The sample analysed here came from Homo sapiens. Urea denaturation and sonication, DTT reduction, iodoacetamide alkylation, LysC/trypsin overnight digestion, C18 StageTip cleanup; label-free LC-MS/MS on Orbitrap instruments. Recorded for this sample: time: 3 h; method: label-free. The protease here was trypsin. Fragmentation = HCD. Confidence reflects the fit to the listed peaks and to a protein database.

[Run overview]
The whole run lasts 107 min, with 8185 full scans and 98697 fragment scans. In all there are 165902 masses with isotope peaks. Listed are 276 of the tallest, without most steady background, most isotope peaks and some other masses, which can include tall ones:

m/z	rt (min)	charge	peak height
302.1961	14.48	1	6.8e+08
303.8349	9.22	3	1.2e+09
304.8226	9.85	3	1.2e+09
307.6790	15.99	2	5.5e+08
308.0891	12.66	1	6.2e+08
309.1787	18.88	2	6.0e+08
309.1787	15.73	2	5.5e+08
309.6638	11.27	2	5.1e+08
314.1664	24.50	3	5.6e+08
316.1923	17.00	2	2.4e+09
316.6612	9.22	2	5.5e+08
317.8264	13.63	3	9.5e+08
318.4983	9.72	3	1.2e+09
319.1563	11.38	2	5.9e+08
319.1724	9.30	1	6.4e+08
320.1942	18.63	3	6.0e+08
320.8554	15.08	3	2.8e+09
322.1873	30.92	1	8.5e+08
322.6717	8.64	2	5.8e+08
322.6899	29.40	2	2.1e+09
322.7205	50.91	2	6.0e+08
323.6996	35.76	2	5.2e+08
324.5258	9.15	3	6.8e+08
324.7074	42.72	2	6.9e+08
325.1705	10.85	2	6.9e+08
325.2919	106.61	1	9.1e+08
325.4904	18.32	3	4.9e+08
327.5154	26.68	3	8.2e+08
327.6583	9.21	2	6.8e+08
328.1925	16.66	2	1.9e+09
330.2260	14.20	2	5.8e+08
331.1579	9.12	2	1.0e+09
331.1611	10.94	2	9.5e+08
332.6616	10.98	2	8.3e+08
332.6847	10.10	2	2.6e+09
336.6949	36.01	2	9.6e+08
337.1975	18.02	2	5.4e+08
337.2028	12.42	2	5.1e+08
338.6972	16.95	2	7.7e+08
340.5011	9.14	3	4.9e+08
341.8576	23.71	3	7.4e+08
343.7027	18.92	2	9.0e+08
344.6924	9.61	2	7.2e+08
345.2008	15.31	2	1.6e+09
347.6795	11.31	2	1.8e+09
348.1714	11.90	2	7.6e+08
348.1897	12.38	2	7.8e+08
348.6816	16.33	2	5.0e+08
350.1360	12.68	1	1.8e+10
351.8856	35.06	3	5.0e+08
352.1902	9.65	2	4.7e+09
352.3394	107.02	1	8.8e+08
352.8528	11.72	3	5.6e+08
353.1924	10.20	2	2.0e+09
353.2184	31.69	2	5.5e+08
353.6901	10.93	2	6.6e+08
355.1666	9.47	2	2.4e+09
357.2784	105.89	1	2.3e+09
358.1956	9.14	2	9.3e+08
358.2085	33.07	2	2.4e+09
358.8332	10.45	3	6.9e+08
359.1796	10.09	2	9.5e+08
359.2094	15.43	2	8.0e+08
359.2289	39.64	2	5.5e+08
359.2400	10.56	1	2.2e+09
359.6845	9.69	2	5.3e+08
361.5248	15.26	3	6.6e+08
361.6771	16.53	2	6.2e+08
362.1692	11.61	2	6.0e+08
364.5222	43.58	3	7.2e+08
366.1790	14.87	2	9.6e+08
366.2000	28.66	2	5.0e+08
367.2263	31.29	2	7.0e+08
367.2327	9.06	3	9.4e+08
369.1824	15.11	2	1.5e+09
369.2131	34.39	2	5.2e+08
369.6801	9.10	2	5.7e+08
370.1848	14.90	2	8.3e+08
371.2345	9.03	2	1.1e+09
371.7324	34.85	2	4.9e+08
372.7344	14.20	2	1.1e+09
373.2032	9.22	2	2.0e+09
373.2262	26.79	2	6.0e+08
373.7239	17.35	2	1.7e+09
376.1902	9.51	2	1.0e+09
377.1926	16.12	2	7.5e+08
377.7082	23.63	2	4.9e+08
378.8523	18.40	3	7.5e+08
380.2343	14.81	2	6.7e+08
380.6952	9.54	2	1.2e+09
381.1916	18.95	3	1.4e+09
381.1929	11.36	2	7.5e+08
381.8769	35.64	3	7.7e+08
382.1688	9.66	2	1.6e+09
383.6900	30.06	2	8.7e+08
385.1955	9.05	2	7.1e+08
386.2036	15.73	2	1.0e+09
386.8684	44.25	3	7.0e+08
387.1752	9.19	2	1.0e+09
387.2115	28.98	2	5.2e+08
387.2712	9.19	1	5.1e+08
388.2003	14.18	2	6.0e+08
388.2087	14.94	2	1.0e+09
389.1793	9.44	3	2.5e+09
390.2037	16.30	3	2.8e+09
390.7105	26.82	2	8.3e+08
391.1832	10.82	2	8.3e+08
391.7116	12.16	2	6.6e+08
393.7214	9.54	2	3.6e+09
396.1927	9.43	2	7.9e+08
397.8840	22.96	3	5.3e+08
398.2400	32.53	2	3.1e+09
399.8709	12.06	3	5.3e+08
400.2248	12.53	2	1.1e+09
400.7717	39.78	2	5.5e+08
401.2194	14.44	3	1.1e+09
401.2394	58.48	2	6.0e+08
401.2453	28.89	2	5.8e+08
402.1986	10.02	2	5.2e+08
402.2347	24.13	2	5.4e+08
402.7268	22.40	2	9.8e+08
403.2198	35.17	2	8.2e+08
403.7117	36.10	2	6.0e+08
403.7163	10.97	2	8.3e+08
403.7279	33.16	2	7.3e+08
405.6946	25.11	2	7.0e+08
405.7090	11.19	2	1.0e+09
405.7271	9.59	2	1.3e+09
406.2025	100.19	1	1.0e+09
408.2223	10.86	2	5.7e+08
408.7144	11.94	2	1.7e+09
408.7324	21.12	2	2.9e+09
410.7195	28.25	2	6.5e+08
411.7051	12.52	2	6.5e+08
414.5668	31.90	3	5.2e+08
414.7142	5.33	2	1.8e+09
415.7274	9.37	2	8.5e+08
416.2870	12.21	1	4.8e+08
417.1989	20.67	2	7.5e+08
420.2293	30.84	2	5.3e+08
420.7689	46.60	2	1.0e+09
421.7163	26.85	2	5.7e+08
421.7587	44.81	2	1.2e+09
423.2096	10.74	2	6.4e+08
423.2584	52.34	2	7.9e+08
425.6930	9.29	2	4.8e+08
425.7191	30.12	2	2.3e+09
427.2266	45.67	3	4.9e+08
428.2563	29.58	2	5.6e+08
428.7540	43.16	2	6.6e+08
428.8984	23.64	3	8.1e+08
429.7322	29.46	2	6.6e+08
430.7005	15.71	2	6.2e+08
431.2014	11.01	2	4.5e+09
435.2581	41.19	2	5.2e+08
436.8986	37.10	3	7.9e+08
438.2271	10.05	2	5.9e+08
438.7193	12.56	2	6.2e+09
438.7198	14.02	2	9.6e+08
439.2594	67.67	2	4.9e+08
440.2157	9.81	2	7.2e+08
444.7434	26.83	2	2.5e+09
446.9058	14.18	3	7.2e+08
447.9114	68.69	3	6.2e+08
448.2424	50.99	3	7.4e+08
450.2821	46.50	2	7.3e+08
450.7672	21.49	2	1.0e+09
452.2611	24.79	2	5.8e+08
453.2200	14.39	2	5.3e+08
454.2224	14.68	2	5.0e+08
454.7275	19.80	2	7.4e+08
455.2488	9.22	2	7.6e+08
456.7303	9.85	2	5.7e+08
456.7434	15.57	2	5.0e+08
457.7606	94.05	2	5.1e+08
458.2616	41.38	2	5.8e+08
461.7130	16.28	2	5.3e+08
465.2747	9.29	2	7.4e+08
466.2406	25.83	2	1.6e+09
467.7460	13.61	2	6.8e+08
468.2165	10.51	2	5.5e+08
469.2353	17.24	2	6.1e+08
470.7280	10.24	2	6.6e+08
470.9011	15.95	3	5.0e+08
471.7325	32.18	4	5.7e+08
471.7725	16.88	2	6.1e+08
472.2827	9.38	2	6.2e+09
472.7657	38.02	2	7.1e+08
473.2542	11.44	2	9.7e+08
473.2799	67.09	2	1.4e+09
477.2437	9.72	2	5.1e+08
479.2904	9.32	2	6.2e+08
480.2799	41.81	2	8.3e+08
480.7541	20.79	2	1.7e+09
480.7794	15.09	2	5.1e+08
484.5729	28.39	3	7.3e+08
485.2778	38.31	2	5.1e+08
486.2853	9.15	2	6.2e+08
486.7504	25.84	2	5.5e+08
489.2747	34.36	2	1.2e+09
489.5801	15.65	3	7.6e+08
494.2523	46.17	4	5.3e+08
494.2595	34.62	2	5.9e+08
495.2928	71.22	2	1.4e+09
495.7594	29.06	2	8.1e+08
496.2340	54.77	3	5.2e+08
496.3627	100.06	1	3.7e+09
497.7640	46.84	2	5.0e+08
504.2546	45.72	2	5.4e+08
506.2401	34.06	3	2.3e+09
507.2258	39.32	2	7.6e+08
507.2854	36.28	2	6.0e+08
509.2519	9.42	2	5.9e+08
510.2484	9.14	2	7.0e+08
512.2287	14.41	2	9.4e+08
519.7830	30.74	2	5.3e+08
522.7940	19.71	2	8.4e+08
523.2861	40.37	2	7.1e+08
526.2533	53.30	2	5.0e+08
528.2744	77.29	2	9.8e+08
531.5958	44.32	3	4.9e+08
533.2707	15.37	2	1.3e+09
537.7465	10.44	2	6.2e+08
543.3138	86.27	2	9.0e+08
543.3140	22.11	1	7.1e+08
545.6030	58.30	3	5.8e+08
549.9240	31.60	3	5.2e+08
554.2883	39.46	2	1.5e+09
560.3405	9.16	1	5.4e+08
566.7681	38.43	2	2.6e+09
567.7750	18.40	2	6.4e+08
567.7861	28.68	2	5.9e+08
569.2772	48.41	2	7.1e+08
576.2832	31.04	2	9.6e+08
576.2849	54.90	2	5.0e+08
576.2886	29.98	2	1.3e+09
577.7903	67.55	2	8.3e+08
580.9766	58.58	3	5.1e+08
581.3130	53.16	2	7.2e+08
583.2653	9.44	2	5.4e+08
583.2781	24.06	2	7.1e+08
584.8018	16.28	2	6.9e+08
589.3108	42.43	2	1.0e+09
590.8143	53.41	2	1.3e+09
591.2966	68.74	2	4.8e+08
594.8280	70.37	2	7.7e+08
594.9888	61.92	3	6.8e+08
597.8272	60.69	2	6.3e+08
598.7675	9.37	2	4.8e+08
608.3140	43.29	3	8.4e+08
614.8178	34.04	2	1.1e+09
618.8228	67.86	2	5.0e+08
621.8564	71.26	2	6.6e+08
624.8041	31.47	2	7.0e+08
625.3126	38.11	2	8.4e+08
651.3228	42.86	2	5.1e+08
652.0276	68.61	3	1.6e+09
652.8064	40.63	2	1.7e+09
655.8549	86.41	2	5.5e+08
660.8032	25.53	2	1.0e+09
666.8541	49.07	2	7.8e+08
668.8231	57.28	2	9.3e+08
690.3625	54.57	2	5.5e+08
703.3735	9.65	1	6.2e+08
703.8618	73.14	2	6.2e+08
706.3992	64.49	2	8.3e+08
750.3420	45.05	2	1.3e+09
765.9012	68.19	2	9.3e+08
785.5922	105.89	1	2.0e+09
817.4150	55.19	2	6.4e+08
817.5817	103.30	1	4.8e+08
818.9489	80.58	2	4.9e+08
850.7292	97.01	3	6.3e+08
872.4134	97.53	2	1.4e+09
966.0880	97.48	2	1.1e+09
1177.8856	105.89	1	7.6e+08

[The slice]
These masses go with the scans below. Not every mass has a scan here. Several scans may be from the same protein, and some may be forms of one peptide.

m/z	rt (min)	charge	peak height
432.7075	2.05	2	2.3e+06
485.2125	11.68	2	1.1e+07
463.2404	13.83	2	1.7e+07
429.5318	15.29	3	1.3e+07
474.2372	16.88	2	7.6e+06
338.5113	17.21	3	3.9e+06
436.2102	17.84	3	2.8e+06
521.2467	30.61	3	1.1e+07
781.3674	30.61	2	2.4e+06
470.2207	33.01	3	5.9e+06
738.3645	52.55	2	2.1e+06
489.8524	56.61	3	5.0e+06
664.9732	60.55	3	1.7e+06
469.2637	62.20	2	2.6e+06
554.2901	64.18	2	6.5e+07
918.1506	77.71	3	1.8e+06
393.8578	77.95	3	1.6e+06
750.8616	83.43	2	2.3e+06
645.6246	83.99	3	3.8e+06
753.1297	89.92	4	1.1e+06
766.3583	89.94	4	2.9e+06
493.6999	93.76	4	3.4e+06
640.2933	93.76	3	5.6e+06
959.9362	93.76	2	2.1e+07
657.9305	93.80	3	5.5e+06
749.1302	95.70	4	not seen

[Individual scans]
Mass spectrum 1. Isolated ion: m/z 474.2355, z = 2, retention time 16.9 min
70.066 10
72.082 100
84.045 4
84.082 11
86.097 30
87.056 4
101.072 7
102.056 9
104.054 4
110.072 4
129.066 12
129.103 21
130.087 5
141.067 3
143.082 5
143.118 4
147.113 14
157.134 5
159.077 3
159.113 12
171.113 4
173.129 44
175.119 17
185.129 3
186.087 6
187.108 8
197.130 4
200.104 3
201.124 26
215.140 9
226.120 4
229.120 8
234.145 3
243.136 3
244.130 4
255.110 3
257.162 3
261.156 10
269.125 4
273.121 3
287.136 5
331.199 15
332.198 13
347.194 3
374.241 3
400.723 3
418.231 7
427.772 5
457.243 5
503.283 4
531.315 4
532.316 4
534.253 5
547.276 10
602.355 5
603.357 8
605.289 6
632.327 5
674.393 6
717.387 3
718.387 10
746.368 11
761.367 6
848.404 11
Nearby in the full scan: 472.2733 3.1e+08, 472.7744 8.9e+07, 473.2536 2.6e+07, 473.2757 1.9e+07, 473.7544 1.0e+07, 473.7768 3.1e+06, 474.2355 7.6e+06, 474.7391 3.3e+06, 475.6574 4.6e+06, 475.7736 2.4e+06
Annotation: imm(V) (72.082), imm(L/I) (86.097), y1-H2O (129.103), y1 (147.113), a2 (159.113), imm(K-NH3) (84.082), y7 (848.404), imm(E) (102.056), b2 (187.108), y6 (761.367), y1-NH3 (130.087), y5 (632.327), y4 (503.283), imm(N) (87.056), imm(E-H2O) (84.045), y3 (374.241)
Best candidate: VSEEENLK - 0.95
Source protein: RRP15-like protein (RRP15, Q9Y3B9)

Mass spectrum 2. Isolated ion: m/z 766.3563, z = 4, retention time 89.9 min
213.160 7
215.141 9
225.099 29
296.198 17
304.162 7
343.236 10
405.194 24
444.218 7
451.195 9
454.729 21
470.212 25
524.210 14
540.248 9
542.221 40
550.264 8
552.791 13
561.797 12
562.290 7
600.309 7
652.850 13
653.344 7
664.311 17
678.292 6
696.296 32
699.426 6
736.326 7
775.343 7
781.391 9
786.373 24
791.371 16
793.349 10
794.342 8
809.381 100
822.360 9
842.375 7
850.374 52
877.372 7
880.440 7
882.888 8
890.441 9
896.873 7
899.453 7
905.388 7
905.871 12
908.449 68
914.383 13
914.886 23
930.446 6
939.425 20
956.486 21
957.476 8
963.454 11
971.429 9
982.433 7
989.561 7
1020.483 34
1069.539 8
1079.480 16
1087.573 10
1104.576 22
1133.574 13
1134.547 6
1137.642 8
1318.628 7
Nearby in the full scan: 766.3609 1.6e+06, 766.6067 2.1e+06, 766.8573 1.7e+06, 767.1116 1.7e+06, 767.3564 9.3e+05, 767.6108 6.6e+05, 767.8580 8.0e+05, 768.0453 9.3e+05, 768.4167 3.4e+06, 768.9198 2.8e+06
Annotation: b8 (809.381), b9 (908.449), y7 (850.374), b5 (542.221), y9 (1020.483), b7 (696.296), b2 (225.099), b8²⁺ (405.194), y7-CH4SO (786.373), y17²⁺ iso1 (914.886), b11-H2O (1104.576), b9²⁺ (454.729), y9-CH4SO (956.486), y5 (664.311), b8-H2O (791.371), b5-H2O (524.210), b11-H2O²⁺ (552.791), y17²⁺ (914.383), y10 (1133.574), y17-NH3²⁺ (905.871), b11²⁺ (561.797), y8 (963.454), y6 (793.349), a8 (781.391), y3 (451.195), int(LT) (215.141), b9-H2O (890.441), y4 (550.264), y5-CH4SO (600.309), y2 (304.162), y6-H2O (775.343), y17-H2O²⁺ (905.388), y12 (1318.628), int(LV) (213.160), b7-H2O (678.292)
Best candidate: SHSTEPGLVLTLGQGDVGQLGLGENVM(+15.99)ER plus an iron(III) ion in place of three protons (+52.911 Da), site not determined - 0.90
Source protein: Regulator of chromosome condensation (RCC1, P18754)

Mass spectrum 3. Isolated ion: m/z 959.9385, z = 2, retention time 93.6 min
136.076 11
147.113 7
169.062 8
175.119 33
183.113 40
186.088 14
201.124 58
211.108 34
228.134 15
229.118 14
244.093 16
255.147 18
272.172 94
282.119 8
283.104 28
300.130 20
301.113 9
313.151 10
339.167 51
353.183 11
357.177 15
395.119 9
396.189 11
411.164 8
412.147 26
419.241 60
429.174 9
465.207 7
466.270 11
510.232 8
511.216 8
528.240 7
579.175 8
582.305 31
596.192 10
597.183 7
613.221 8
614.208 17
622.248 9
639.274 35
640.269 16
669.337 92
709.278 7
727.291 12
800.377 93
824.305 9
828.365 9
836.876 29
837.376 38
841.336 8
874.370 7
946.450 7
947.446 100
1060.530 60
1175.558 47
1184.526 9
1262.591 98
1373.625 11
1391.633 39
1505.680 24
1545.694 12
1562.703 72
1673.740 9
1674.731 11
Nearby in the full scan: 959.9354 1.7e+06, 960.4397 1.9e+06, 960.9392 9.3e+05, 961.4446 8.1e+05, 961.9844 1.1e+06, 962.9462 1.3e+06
Annotation: y7 (947.446), y10 (1262.591), y2 (272.172), y6 (800.377), y5 (669.337), y13 (1562.703), y8 (1060.530), y3 (419.241), a2 (201.124), b3-H2O (339.167), y9 (1175.558), y11 (1391.633), y14-NH3²⁺ (837.376), b6-H2O (639.274), b2-H2O (211.108), y1 (175.119), y4 (582.305), y14-H2O²⁺ (836.876), int(GNE-H2O) (283.104), y12 (1505.680), int(QGN) (300.130), y2-NH3 (255.147), int(NE) (244.093), b3 (357.177), int(VQ) (228.134), int(QG) (186.088), b2 (229.118), b7-NH3 (727.291), b4-H2O (396.189), imm(Y) (136.076), y11-H2O (1373.625), y14-NH3 iso1 (1674.731), int(GNE) (301.113), y14-NH3 (1673.740), int(QGNE) (429.174), b5-H2O (510.232), b8-H2O (841.336), b5-NH3 (511.216), b5 (528.240)
Best candidate: EVQGNESDLFMSYFPR - 0.99
Source protein: Macrophage-capping protein (CAPG, P40121)

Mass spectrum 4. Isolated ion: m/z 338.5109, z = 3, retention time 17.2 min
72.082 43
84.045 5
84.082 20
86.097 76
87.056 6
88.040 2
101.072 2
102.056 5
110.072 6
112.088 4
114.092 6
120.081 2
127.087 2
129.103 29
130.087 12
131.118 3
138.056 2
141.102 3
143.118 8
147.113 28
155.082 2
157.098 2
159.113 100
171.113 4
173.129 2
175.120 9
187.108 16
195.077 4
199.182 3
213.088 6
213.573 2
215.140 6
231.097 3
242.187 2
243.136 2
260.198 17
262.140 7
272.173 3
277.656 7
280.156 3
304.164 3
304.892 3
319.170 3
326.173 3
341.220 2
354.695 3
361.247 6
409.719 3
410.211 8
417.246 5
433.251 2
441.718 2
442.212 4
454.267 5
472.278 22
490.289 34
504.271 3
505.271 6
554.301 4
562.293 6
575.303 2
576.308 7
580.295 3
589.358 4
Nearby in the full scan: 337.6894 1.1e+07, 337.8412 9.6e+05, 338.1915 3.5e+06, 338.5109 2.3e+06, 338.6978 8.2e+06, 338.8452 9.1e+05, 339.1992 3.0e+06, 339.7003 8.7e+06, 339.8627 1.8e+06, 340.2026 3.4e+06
Annotation: imm(L/I) (86.097), y1 (175.120), y4²⁺ (277.656), imm(H) (110.072), y3 (417.246), imm(E-H2O) (84.045), imm(E) (102.056), y4 (554.301), b4-H2O (442.212), imm(R-NH3) (112.088), y2 (304.164), y7-H2O²⁺ (441.718), imm(Q) (101.072)
Best candidate: LQAM(+15.99)HLER - 0.95
Source protein: RNA cytosine C(5)-methyltransferase NSUN2 (NSUN2, Q08J23)

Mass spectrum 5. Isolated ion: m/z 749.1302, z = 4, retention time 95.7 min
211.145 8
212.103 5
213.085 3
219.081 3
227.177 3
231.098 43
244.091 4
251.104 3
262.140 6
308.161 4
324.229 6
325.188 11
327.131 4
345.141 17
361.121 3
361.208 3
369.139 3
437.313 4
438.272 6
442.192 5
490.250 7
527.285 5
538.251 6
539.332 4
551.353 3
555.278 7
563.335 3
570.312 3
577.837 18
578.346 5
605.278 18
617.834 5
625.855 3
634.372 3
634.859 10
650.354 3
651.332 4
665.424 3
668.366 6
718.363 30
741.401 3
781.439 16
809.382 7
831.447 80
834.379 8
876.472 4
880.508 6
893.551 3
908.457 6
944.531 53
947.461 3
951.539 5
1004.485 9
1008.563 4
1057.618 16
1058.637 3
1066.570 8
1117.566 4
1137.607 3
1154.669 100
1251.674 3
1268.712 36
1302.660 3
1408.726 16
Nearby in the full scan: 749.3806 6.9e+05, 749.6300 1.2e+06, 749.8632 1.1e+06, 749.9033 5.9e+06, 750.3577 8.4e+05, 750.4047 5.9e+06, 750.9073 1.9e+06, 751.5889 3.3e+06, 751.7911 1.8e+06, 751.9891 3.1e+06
Annotation: y9 (1004.485), y7 (834.379), b8 (809.382), b9 (908.457), y10 (1117.566), y12 (1302.660), y8 (947.461)
Best candidate: SHSTEPGLVLTLGQGDVGQLGLGENVMER - 0.90
Source protein: Regulator of chromosome condensation (RCC1, P18754)
Likely also present: TENPLILIDEVDK [z=2] - b2 (231.098), y2 (262.140), b3 (345.141), y3 (361.208), b4 (442.192), y4 (490.250), b5 (555.278), y5 (605.278), b6 (668.366), y6 (718.363), y7 (831.447), y8 (944.531), y9 (1057.618), y10 (1154.669), y11 (1268.712)

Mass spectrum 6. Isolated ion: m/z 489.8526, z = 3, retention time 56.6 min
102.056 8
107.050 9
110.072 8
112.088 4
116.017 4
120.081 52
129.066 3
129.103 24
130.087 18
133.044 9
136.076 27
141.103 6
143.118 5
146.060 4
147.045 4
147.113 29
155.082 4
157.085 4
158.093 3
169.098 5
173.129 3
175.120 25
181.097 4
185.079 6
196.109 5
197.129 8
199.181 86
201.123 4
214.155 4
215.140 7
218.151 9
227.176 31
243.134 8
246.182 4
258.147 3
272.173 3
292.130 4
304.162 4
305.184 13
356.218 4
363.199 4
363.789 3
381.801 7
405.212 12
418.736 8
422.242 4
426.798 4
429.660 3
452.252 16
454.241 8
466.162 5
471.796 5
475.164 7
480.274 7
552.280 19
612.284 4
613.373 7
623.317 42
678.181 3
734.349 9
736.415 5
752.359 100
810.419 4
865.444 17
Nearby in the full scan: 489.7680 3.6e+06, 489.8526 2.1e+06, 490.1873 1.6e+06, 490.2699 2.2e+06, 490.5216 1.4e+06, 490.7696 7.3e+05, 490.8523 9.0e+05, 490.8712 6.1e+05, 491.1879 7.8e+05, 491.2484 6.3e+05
Annotation: imm(F) (120.081), y1 (147.113), imm(Y) (136.076), y1-H2O (129.103), y1-NH3 (130.087), y4 (452.252), y3 (305.184), b3 (405.212), y2 (218.151), imm(C(cam)) (133.044), y2-NH3 (201.123), b2 (292.130), y5 (612.284)
Best candidate: YQIDPDAC(+57.02)FSAK with an iron(III) ion in place of three protons (+52.911 Da) (unlocalised) - 0.90
Source protein: Non-selective voltage-gated ion channel VDAC1 (VDAC1, P21796)

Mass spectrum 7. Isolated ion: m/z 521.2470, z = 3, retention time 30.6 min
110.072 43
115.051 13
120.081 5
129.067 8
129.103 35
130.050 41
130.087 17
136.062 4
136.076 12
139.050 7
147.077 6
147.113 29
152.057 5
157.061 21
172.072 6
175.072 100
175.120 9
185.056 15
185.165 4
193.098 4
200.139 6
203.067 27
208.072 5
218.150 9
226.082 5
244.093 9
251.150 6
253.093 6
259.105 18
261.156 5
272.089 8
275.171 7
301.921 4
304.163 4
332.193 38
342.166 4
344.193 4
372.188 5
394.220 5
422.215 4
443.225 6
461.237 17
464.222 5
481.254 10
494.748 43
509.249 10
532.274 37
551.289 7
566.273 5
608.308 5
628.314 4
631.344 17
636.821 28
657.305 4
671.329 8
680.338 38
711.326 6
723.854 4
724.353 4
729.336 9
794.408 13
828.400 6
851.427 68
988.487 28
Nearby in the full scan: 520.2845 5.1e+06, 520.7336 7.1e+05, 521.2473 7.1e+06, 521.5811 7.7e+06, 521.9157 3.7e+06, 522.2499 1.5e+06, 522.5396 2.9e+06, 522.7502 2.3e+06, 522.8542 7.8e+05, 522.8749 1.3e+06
Annotation: a2 (175.072), y9 (851.427), y10²⁺ (494.748), imm(H) (110.072), y4 (332.193), y14²⁺ (680.338), y6 (532.274), y1-H2O (129.103), y1 (147.113), y10 (988.487), y13²⁺ (636.821), b2 (203.067), int(SGN) (259.105), y5 (461.237), y1-NH3 (130.087), y7 (631.344), b2-H2O (185.056), int(GG) (115.051), y8 (794.408), imm(Y) (136.076), int(EGG) (244.093), y2 (218.150), int(GA) (129.067), y14-H2O²⁺ (671.329), b3-H2O (272.089), y11²⁺ (551.289), y3 (275.171), int(GN) (172.072), y5-H2O (443.225), int(LH) (251.150), y2-H2O (200.139), int(SGNL) (372.188), y12²⁺ (608.308), int(EGG-H2O) (226.082), int(GNLH) (422.215), y13-NH3²⁺ (628.314), y15²⁺ iso1 (724.353), y15²⁺ (723.854)
Best candidate: DSSGNLHGYVAEGGAK - 0.99
Source protein: Aldehyde dehydrogenase family 16 member A1 (ALDH16A1, Q8IZ83)

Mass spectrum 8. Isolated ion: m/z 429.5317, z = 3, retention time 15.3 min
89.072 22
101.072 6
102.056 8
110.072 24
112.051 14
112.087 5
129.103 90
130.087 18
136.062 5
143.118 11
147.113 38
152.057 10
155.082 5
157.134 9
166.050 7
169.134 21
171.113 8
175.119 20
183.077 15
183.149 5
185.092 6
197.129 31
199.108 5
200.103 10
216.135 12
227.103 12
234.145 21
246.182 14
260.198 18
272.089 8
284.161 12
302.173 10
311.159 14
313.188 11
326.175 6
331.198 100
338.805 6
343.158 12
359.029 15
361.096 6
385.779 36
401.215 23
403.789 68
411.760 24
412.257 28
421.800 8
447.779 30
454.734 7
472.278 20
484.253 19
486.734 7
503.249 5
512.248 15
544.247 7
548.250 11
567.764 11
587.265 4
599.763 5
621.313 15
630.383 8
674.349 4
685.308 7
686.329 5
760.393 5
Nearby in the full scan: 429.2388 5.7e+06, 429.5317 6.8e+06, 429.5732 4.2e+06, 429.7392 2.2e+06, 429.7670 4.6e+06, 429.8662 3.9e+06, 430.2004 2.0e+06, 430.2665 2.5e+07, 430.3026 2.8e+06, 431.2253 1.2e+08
Annotation: imm(H) (110.072), y3 (401.215), y1 (175.119), y4-CH4SO (484.253), b2-NH3 (183.077), y9-CH4SO²⁺ (512.248), y5-CH4SO (621.313), y5-CH4SO²⁺ (311.159), y5²⁺ (343.158), y4 (548.250), b2 (200.103), imm(E) (102.056), y9²⁺ (544.247), y8²⁺ (486.734), y5 (685.308), y8-CH4SO²⁺ (454.734), imm(Q) (101.072), y10-NH3²⁺ (599.763), imm(R-NH3) (112.087)
Best candidate: AQDSSLHM(+15.99)PER - 0.90
Source protein: Myb-binding protein 1A (MYBBP1A, Q9BQG0)

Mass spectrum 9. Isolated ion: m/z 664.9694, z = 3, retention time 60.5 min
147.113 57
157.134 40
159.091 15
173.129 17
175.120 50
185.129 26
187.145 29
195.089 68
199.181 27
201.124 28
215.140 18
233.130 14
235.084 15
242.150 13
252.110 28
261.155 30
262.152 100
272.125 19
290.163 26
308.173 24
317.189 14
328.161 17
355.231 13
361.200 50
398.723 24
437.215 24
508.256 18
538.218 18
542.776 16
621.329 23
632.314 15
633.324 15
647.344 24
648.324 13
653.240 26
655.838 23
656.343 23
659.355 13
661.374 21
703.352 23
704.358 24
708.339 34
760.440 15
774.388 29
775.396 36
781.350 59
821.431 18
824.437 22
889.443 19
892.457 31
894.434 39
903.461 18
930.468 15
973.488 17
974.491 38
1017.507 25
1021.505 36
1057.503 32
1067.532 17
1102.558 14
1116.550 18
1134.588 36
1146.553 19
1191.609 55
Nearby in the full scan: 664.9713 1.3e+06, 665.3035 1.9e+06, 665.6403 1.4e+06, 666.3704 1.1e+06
Annotation: no assignments
Best candidate: not identified
Several fragments fit a peptide of similar m/z: HGLEAISIMDSR [z=2] - y1 (175.120), b2 (195.089), y2 (262.152), b3 (308.173), b4 (437.215), y6 (708.339), y8 (892.457), y10 (1134.588), y11 (1191.609)

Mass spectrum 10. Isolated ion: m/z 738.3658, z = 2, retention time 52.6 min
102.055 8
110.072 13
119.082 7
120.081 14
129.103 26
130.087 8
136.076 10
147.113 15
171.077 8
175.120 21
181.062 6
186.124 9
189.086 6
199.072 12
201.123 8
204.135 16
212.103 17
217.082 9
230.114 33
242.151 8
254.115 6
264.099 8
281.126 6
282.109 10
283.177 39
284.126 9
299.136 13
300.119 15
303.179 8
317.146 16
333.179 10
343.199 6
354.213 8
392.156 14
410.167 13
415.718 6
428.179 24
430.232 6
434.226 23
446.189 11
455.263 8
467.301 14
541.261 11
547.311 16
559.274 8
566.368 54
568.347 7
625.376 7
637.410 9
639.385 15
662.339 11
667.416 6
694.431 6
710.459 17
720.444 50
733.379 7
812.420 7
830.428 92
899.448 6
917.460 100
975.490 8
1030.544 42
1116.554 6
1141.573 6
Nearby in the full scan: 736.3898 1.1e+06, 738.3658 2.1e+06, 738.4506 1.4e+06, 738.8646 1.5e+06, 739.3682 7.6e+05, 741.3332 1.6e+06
Annotation: y9 (917.460), y8 (830.428), y10 (1030.544), int(TQ) (230.114), y1-H2O (129.103), b4-H2O (428.179), y4 (434.226), int(TQ-H2O) (212.103), int(STQ) (317.146), y5 (547.311), y2 (204.135), y1 (147.113), b3-H2O (300.119), int(STQ-H2O) (299.136), b2-H2O (199.072), y6 (662.339), b4 (446.189), b5-H2O (541.261), y3 (333.179), b2 (217.082), int(PAD) (284.126), y2-H2O (186.124), b5 (559.274), a1 (102.055), y1-NH3 (130.087), int(QL) (242.151), int(LS) (201.123), y7 (733.379), y8-H2O (812.420), y8²⁺ (415.718), a2 (189.086), y9-H2O (899.448), int(TQL) (343.199), y11-NH3 (1141.573), int(STQL) (430.232)
Best candidate: ESTQLSPADLTEGK - 0.99
Source protein: RNA cytosine C(5)-methyltransferase NSUN2 (NSUN2, Q08J23)

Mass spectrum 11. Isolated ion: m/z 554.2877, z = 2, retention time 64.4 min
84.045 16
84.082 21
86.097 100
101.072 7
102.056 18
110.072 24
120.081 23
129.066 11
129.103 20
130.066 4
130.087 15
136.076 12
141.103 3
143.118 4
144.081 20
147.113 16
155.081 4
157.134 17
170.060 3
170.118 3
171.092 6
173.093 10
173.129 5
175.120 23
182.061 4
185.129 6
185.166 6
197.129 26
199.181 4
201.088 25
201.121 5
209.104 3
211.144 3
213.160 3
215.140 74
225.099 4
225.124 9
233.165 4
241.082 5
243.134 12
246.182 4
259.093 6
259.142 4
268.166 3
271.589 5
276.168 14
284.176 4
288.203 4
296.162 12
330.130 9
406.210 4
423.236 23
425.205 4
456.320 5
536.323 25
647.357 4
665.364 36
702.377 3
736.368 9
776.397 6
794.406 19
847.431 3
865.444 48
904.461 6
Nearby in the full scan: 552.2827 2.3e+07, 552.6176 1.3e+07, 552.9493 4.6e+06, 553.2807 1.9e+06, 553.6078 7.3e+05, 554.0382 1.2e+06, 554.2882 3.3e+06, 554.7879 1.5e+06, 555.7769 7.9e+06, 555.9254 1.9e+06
Annotation: imm(L/I) (86.097), a2 (215.140), y7 (865.444), y5 (665.364), y4 (536.323), int(AE) (201.088), y3 (423.236), imm(F) (120.081), y1 (175.120), y6 (794.406), a1 (102.056), int(IA-CO) (157.134), imm(E-H2O) (84.045), y2 (276.168), b2 (243.134), b3-H2O (296.162), int(AE-CO) (173.093), b2-H2O (225.124), int(AEE) (330.130), int(EE) (259.093), int(IA) (185.129), y6-H2O (776.397), int(EE-H2O) (241.082), y5-H2O (647.357), b4-H2O (425.205), y3-NH3 (406.210), y2-NH3 (259.142), y7-H2O (847.431)
Best candidate: EIAEELFTR - 0.99
Source protein: AMP deaminase 2 (AMPD2, Q01433)

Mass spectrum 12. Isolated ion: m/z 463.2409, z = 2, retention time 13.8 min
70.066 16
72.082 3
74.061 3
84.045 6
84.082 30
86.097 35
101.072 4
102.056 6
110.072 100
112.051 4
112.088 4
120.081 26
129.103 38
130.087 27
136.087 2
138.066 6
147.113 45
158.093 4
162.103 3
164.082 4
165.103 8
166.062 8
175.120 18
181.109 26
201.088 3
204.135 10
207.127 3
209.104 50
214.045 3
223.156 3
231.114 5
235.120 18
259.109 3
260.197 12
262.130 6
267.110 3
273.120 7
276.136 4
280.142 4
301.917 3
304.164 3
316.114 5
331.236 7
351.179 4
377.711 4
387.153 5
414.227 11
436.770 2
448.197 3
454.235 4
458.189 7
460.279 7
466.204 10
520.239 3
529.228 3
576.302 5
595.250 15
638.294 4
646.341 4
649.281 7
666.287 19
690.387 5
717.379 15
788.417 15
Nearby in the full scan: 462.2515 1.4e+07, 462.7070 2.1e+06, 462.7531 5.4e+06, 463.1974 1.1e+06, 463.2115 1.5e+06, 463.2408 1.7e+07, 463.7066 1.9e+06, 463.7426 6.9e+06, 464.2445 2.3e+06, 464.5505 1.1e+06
Annotation: imm(H) (110.072), b2 (209.104), y1 (147.113), y1-H2O (129.103), imm(L/I) (86.097), imm(K-NH3) (84.082), y1-NH3 (130.087), a2 (181.109), b7 (666.287), y8 (788.417), b6 (595.250), y7 (717.379), y2 (260.197), b5 (466.204), y4 (460.279), y3 (331.236), b3-H2O (262.130), imm(E) (102.056), imm(E-H2O) (84.045), int(ADE) (316.114), int(AADE) (387.153), a7 (638.294), b4 (351.179), precursor-H2O²⁺ (454.235), b3 (280.142), y6 (646.341), b5-H2O (448.197), int(EA) (201.088)
Best candidate: HAAADEALK - 0.99
Source protein: NF-kappa-B-repressing factor (NKRF, O15226)

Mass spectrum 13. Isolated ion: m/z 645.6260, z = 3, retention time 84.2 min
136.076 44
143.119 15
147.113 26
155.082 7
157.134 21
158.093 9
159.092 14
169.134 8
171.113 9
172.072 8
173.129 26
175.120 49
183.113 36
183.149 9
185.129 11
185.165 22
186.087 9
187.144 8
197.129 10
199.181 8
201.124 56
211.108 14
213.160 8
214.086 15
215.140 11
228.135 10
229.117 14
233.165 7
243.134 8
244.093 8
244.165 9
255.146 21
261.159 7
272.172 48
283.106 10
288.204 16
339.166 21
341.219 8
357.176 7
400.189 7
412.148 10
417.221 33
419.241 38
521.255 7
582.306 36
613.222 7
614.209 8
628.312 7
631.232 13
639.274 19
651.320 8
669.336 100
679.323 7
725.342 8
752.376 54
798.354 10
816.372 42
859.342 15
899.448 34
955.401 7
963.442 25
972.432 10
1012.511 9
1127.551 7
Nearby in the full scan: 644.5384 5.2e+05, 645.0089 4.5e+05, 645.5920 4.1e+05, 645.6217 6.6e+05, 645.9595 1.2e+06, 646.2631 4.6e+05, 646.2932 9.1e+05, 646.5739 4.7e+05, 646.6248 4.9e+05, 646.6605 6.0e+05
Relative to scan 3, the neutral mass is about 15.99 Da heavier. Recurring here: scan 3's b2, b3, y1, y2, y3, y4 and y5. Moved by the same mass: scan 3's y6 to 816.372, y7 to 963.442.
Annotation: y5 (669.336), a2 (201.124), y6-CH4SO (752.376), y1 (175.120), y2 (272.172), imm(Y) (136.076), y6 (816.372), y3 (419.241), y4 (582.306), y7-CH4SO (899.448), y7 (963.442), y2-NH3 (255.146), b3-H2O (339.166), b6-H2O (639.274), b8 (859.342), b2-H2O (211.108), b2 (229.117), y6-H2O (798.354), int(VQ) (228.135), b9 (972.432), y1-NH3 (158.093), int(QG) (186.087), int(GN) (172.072), int(NE) (244.093), y5-H2O (651.320), int(LF-CO) (233.165), y9-CH4SO (1127.551), b3 (357.176), b9-NH3 (955.401), int(LF) (261.159)
Best candidate: EVQGNESDLFM(+15.99)SYFPR - 0.99
Source protein: Macrophage-capping protein (CAPG, P40121)

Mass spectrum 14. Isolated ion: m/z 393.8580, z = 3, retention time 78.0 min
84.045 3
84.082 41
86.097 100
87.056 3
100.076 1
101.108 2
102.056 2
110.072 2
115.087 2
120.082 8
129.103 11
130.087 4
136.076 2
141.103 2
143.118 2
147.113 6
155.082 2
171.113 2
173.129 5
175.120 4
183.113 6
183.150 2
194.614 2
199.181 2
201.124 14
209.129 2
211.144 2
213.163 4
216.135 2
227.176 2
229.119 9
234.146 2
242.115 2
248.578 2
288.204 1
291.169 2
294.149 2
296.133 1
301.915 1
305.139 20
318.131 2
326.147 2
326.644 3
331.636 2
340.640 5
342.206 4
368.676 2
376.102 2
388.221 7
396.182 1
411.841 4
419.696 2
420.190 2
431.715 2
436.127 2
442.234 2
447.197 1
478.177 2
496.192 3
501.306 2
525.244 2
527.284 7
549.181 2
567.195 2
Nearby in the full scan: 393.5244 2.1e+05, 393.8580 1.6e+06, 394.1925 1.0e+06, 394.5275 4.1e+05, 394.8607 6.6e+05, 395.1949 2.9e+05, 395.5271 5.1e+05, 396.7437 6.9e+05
Annotation: imm(L/I) (86.097), imm(K-NH3) (84.082), y1-H2O (129.103), y4 (388.221), y1 (147.113), y1-NH3 (130.087), b3 (342.206), y2 (234.146), y3 (291.169), y2-H2O (216.135), y4²⁺ (194.614), a2 (199.181), int(PGS) (242.115), imm(K) (101.108), y5-NH3 (442.234), b2 (227.176)
Best candidate: ILDM(+15.99)C(+57.02)AAPGSK picked at isotope +1 - 0.70 or something unlisted - 0.30
Source protein: RNA cytosine C(5)-methyltransferase NSUN2 (NSUN2, Q08J23), if the peptide is right

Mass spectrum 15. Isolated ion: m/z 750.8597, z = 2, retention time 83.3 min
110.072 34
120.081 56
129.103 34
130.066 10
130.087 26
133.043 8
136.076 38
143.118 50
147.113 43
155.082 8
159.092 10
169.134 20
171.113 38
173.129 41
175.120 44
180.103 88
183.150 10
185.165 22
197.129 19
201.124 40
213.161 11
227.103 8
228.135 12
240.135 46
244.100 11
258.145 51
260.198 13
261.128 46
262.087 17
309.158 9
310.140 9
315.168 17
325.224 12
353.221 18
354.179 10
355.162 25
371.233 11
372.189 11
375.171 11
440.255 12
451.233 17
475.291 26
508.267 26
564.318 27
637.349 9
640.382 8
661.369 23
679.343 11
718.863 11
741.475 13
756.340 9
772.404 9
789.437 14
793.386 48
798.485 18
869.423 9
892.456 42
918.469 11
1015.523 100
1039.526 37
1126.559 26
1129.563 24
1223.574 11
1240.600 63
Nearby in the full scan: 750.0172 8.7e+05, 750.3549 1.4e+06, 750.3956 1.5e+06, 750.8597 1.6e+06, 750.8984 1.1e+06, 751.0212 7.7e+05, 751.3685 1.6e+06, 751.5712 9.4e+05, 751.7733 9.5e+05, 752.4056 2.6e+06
Annotation: no assignments
Best candidate: unknown
Several fragments fit a peptide of similar m/z: GISLNPEQWSQLK [z=2] - y1 (147.113), b2 (171.113), b3 (258.145), y2 (260.198), y5 (661.369), y7 (918.469), y8 (1015.523), y9 (1129.563), b11 (1240.600)

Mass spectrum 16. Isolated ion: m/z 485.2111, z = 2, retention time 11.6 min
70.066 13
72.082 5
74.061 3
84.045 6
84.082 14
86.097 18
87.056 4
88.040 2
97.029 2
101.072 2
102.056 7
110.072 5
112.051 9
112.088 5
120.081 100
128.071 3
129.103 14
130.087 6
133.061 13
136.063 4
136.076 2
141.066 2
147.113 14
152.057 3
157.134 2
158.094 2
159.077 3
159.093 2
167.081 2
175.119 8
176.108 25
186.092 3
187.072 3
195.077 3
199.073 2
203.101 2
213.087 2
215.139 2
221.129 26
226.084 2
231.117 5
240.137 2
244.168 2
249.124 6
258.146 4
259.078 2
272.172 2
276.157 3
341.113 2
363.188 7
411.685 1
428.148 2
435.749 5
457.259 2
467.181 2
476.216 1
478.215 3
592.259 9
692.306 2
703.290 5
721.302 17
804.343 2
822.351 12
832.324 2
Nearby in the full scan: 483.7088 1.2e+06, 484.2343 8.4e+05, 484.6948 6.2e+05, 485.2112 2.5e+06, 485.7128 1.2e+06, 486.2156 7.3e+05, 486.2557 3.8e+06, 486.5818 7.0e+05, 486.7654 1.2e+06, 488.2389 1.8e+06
Annotation: imm(F) (120.081), a2 (221.129), y6 (721.302), imm(K-NH3) (84.082), y1 (147.113), y1-H2O (129.103), y7 (822.351), y5 (592.259), y3 (363.188), imm(E) (102.056), b2 (249.124), y1-NH3 (130.087), imm(E-H2O) (84.045), y6-H2O (703.290), imm(N) (87.056), y2-H2O (258.146), imm(T) (74.061), y4 (478.215), y2 (276.157), imm(D) (88.040), y7-H2O (804.343)
Best candidate: FTENDSEK - 0.99
Source protein: Beta-catenin-like protein 1 (CTNNBL1, Q8WYA6)

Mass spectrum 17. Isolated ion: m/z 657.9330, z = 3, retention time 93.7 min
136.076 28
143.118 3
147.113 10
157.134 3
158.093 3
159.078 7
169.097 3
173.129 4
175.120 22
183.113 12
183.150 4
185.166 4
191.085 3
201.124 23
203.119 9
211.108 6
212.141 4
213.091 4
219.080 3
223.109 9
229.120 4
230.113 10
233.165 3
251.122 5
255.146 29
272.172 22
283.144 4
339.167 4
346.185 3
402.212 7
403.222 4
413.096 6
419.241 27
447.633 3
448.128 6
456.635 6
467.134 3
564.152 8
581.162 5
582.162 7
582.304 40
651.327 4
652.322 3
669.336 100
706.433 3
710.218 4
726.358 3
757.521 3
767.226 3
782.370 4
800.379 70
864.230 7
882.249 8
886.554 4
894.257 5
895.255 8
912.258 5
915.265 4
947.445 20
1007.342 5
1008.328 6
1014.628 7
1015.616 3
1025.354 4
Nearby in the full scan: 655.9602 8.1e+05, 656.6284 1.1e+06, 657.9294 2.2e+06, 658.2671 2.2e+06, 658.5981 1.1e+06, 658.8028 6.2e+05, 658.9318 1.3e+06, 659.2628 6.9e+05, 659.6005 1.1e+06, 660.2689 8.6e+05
Relative to scan 3, this peptide measures about 52.91 Da heavier. The peaks in common include that scan's y1, y2, y3, y4, y5, y6 and y7.
Annotation: y5 (669.336), y6 (800.379), y4 (582.304), y2-NH3 (255.146), imm(Y) (136.076), y3 (419.241), int(DL-CO) (201.124), y2 (272.172), y1 (175.120), y7 (947.445), y3-NH3 (402.212), b8 (912.258), y6-H2O (782.370), y4-NH3²⁺ (283.144), int(DL) (229.120), y5-H2O (651.327), y1-NH3 (158.093), int(MS) (219.080), int(MS-CO) (191.085)
Best candidate: EVQGNESDLFMSYFPR plus an iron(III) ion in place of three protons (+52.911 Da), site not determined - 0.90
Source protein: Macrophage-capping protein (CAPG, P40121)

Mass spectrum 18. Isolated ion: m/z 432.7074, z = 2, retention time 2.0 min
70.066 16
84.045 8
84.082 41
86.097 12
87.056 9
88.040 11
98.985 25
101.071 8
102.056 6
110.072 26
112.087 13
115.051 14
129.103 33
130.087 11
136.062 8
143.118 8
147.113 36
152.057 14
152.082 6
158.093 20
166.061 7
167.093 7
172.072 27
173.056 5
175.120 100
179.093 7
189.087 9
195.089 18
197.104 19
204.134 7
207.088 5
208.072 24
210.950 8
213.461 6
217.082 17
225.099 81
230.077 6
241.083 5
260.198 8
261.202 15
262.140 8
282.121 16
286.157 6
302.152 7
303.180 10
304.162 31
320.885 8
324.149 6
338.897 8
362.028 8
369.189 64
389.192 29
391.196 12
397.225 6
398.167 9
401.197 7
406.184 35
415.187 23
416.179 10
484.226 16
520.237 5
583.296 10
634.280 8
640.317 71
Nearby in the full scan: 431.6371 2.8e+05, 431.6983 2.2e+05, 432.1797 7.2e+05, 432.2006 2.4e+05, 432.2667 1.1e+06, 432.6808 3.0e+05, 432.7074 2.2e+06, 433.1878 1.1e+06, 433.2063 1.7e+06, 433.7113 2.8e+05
Annotation: y1 (175.120), b2 (225.099), y6 (640.317), y7²⁺ (389.192), imm(H) (110.072), y1-NH3 (158.093), a2 (197.104), b3 (282.121), y4 (484.226), imm(R-NH3) (112.087), imm(D) (88.040), y5 (583.296), b2-H2O (207.088)
Best candidate: SHGVGHDR - 0.99
Source protein: NF-kappa-B-repressing factor (NKRF, O15226)

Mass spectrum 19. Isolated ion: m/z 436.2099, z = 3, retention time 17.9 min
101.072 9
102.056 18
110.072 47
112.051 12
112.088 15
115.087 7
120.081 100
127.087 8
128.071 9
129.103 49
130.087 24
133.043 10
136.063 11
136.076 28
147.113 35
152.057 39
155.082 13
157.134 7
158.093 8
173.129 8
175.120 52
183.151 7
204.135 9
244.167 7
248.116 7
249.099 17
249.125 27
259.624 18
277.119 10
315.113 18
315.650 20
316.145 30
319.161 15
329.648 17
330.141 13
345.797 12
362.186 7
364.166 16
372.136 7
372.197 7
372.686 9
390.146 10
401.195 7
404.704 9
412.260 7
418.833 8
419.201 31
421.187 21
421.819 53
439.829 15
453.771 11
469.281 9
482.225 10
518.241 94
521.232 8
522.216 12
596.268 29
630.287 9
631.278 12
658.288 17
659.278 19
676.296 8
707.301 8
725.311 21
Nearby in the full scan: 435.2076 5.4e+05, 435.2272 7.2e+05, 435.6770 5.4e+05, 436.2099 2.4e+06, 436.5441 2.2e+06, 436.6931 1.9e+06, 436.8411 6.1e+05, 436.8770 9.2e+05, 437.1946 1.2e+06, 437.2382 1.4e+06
Annotation: y5 (518.241), y1-H2O (129.103), imm(H) (110.072), y1 (147.113), y1-NH3 (130.087), y4 (421.187), b5-NH3 (659.278), y5²⁺ (259.624), int(PGC(+57.02)) (315.113), b5-H2O²⁺ (329.648), b5-H2O (658.288), b2-NH3 (249.099), y3 (364.166), b5-NH3²⁺ (330.141), b4-NH3 (522.216), imm(C(cam)) (133.043), y2 (204.135), a1 (101.072), b5 (676.296), b4-H2O (521.232), b2-H2O (248.116), b3-NH3 (362.186), int(PGC(+57.02)G) (372.136)
Best candidate: QHIC(+57.02)HIPGC(+57.02)GK - 0.99
Source protein: Transcription factor Sp3 (SP3, Q02447)
Likely also present: FENYGDK [z=2] - b2 (277.119), y3 (319.161), y4 (482.225), y5 (596.268), y6 (725.311)

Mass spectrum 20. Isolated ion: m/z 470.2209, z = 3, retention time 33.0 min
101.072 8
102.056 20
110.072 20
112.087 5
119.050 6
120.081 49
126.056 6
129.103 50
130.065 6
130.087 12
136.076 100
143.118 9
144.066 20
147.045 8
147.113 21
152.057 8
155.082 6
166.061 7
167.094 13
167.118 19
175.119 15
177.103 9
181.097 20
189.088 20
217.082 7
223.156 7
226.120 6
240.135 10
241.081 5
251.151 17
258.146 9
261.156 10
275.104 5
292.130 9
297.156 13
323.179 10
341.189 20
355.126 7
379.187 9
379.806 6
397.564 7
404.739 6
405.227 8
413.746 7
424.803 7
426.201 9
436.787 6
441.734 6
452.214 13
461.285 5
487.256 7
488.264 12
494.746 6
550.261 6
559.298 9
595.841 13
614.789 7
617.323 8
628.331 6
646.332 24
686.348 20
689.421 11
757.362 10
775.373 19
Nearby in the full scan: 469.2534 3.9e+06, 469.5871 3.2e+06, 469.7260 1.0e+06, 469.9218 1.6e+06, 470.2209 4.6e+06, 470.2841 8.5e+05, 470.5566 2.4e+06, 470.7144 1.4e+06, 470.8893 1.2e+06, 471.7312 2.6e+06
Annotation: imm(Y) (136.076), y1-H2O (129.103), imm(F) (120.081), y5 (646.332), y1 (147.113), imm(H) (110.072), y2 (341.189), int(ES-CO) (189.088), imm(E) (102.056), y6 (775.373), y1-NH3 (130.087), y3 (488.264), y6-H2O (757.362), y6-H2O²⁺ (379.187), b2 (292.130), y4 (559.298), imm(Q) (101.072), int(ES) (217.082), y11-NH3²⁺ (614.789), y9²⁺ (494.746), y10-H2O²⁺ (550.261), b2-NH3 (275.104)
Best candidate: YQEGGVESAFH(+57.02)K - 0.90
Source protein: Macrophage-capping protein (CAPG, P40121)

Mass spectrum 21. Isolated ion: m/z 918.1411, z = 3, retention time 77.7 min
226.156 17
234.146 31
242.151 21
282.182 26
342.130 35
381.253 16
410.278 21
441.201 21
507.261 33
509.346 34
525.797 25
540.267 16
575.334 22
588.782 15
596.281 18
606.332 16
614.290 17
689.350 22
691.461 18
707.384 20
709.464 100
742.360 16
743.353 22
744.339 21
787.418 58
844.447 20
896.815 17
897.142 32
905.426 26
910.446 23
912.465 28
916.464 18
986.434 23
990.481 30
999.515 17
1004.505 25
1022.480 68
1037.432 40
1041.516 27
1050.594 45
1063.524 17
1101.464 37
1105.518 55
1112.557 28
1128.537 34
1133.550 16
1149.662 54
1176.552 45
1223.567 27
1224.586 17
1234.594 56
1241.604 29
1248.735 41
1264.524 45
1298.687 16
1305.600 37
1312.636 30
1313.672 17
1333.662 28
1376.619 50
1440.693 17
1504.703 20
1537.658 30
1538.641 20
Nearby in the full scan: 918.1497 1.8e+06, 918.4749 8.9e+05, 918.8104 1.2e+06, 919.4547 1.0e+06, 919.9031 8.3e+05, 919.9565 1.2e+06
Annotation: b7 (709.464), y19²⁺ (1022.480), y10 (1105.518), b11 (1149.662), y13 (1376.619), y11 (1176.552), b10 (1050.594), b12 (1248.735), y12 (1305.600), int(PED) (342.130), b5 (509.346), y4 (507.261), precursor-CH4SO³⁺ iso1 (897.142), y2 (234.146), y19-CH4SO²⁺ (990.481), y13-CH4SO (1312.636), y12-CH4SO (1241.604), precursor-NH3³⁺ (912.465), y11-CH4SO (1112.557), y10-CH4SO (1041.516), int(PAL) (282.182), b10²⁺ (525.797), b11²⁺ (575.334), int(PEDV) (441.201), y14-NH3²⁺ (744.339), b4 (410.278), y14 (1504.703), y7 (844.447), y6 (707.384), b7-H2O (691.461), precursor-CH4SO³⁺ (896.815), y14-CH4SO (1440.693), b2 (226.156), y5 (606.332), int(PALV) (381.253), int(PEDVV) (540.267), y11²⁺ (588.782)
Best candidate: KPALVSIPEDVVQAEAGGM(+15.99)HTVC(+57.02)LSK - 0.99
Source protein: Regulator of chromosome condensation (RCC1, P18754)

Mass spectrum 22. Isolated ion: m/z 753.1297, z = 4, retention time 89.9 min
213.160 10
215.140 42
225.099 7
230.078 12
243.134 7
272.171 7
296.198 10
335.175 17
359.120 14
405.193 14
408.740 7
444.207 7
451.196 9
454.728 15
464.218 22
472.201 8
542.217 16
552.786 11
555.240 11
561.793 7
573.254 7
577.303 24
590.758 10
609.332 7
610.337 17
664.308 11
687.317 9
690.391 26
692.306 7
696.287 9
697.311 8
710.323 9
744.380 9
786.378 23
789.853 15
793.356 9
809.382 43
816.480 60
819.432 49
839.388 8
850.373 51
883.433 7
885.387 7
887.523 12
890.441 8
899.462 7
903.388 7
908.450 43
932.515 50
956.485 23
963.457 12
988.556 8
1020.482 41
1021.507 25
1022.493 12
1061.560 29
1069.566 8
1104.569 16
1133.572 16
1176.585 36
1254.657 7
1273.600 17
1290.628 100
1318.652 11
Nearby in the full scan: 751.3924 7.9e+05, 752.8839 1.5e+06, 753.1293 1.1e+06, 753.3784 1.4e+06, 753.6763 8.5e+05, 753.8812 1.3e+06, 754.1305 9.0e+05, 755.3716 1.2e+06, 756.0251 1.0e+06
Against scan 5, this peptide measures about 16.00 Da heavier. Shared peaks include that scan's b8 and b9. Shifted by that mass: that scan's y7 to 850.373, y8 to 963.457, y9 to 1020.482, y10 to 1133.572, y12 to 1318.652.
Annotation: y7 (850.373), b9 (908.450), b8 (809.382), y9 (1020.482), y9-CH4SO (956.485), y15-H2O²⁺ (786.378), b11-H2O (1104.569), b5 (542.217), y10 (1133.572), b9²⁺ (454.728), b8²⁺ (405.193), y8 (963.457), y5 (664.308), b11-H2O²⁺ (552.786), y12 (1318.652), int(LV) (213.160), y3 (451.196), b7 (696.287), y6 (793.356), y10-CH4SO (1069.566), b9-H2O (890.441), y8-CH4SO (899.462), b12-H2O²⁺ (609.332), b11²⁺ (561.793), b2 (225.099)
Best candidate: SHSTEPGLVLTLGQGDVGQLGLGENVM(+15.99)ER - 0.99
Source protein: Regulator of chromosome condensation (RCC1, P18754)
Likely also present: TLNDELEIIEGMK [z=2] - b2 (215.140), y3 (335.175), b4 (444.207), y4 (464.218), b5 (573.254), y5 (577.303), y6 (690.391), y7 (819.432), y8 (932.515), y9 (1061.560), y10 (1176.585), y11 (1290.628)

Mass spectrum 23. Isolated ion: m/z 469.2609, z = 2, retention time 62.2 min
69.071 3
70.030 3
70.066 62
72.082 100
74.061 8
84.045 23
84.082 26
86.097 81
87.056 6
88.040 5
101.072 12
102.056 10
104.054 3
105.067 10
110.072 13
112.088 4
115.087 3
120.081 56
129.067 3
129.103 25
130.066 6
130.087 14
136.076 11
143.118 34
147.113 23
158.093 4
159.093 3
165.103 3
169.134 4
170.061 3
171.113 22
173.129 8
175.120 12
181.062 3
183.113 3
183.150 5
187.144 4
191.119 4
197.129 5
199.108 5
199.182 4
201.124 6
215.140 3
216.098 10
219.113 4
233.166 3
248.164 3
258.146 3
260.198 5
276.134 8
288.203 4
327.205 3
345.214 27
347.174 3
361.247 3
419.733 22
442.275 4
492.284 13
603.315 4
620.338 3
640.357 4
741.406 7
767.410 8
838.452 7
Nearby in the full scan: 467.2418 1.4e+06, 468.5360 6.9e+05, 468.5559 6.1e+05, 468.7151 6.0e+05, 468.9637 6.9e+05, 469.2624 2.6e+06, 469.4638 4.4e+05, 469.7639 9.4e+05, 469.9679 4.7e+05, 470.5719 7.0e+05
Annotation: imm(V) (72.082), imm(P) (70.066), imm(F) (120.081), a2 (143.118), y3 (345.214), imm(K-NH3) (84.082), y1-H2O (129.103), y1 (147.113), imm(Q-NH3) (84.045), b2 (171.113), y1-NH3 (130.087), y4 (492.284), imm(Q) (101.072), imm(T) (74.061), int(FQ) (276.134), y6 (767.410), y7 (838.452), int(PT) (199.108), int(AF-CO) (191.119), y5-NH3 (603.315), int(AF) (219.113), int(AFQ) (347.174), y5 (620.338), y2 (248.164), y3-H2O (327.205)
Best candidate: VAFQFPTK - 0.99
Source protein: Cell division cycle-associated 7-like protein (CDCA7L, Q96GN5)

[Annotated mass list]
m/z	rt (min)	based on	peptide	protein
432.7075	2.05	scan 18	SHGVGHDR	NKRF
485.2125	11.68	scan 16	FTENDSEK	CTNNBL1
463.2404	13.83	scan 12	HAAADEALK	NKRF
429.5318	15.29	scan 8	AQDSSLHM(+15.99)PER	MYBBP1A
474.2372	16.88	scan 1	VSEEENLK	RRP15
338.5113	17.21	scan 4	LQAM(+15.99)HLER	NSUN2
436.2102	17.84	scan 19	QHIC(+57.02)HIPGC(+57.02)GK	SP3
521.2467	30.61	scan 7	DSSGNLHGYVAEGGAK	ALDH16A1
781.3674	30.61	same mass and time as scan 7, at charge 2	DSSGNLHGYVAEGGAK	ALDH16A1
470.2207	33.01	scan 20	YQEGGVESAFH(+57.02)K	CAPG
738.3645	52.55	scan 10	ESTQLSPADLTEGK	NSUN2
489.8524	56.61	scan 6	YQIDPDAC(+57.02)FSAK, carrying an iron(III) ion in place of three protons (+52.911 Da) at an undetermined site	VDAC1
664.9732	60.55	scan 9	unassigned	-
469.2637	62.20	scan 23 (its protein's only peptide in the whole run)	VAFQFPTK	CDCA7L (rests on one peptide)
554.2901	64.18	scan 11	EIAEELFTR	AMPD2
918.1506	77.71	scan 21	KPALVSIPEDVVQAEAGGM(+15.99)HTVC(+57.02)LSK	RCC1
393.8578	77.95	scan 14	ILDM(+15.99)C(+57.02)AAPGSK picked at isotope +1 (uncertain)	NSUN2, if the peptide is right
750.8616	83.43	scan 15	unassigned	-
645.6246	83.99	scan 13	EVQGNESDLFM(+15.99)SYFPR	CAPG
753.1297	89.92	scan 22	SHSTEPGLVLTLGQGDVGQLGLGENVM(+15.99)ER	RCC1
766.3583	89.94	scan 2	SHSTEPGLVLTLGQGDVGQLGLGENVM(+15.99)ER and an iron(III) ion in place of three protons (+52.911 Da), position not fixed by the fragments	RCC1
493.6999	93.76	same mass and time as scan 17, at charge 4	EVQGNESDLFMSYFPR with an iron(III) ion in place of three protons (+52.911 Da) (unlocalised)	CAPG
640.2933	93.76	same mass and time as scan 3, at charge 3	EVQGNESDLFMSYFPR	CAPG
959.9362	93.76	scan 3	EVQGNESDLFMSYFPR	CAPG
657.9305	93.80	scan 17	EVQGNESDLFMSYFPR and an iron(III) ion in place of three protons (+52.911 Da), position not fixed by the fragments	CAPG
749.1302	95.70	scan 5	SHSTEPGLVLTLGQGDVGQLGLGENVMER	RCC1

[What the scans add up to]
- Scans 2, 5, 21 and 22: 2 peptides of Regulator of chromosome condensation (RCC1, P18754). These scans cover residues 29-57 and 59-84 of its 421 residues.
- Scans 3, 13, 17 and 20: 2 peptides of Macrophage-capping protein (CAPG, P40121). These scans cover residues 97-112 and 116-127 of its 348 residues.
- Scans 4 and 10: 2 peptides of RNA cytosine C(5)-methyltransferase NSUN2 (NSUN2, Q08J23). These scans cover residues 401-408 and 451-464 of its 767 residues. Scan 14 may belong here too.
- Scans 12 and 18: 2 peptides of NF-kappa-B-repressing factor (NKRF, O15226). These scans cover residues 399-407 and 649-656 of its 690 residues.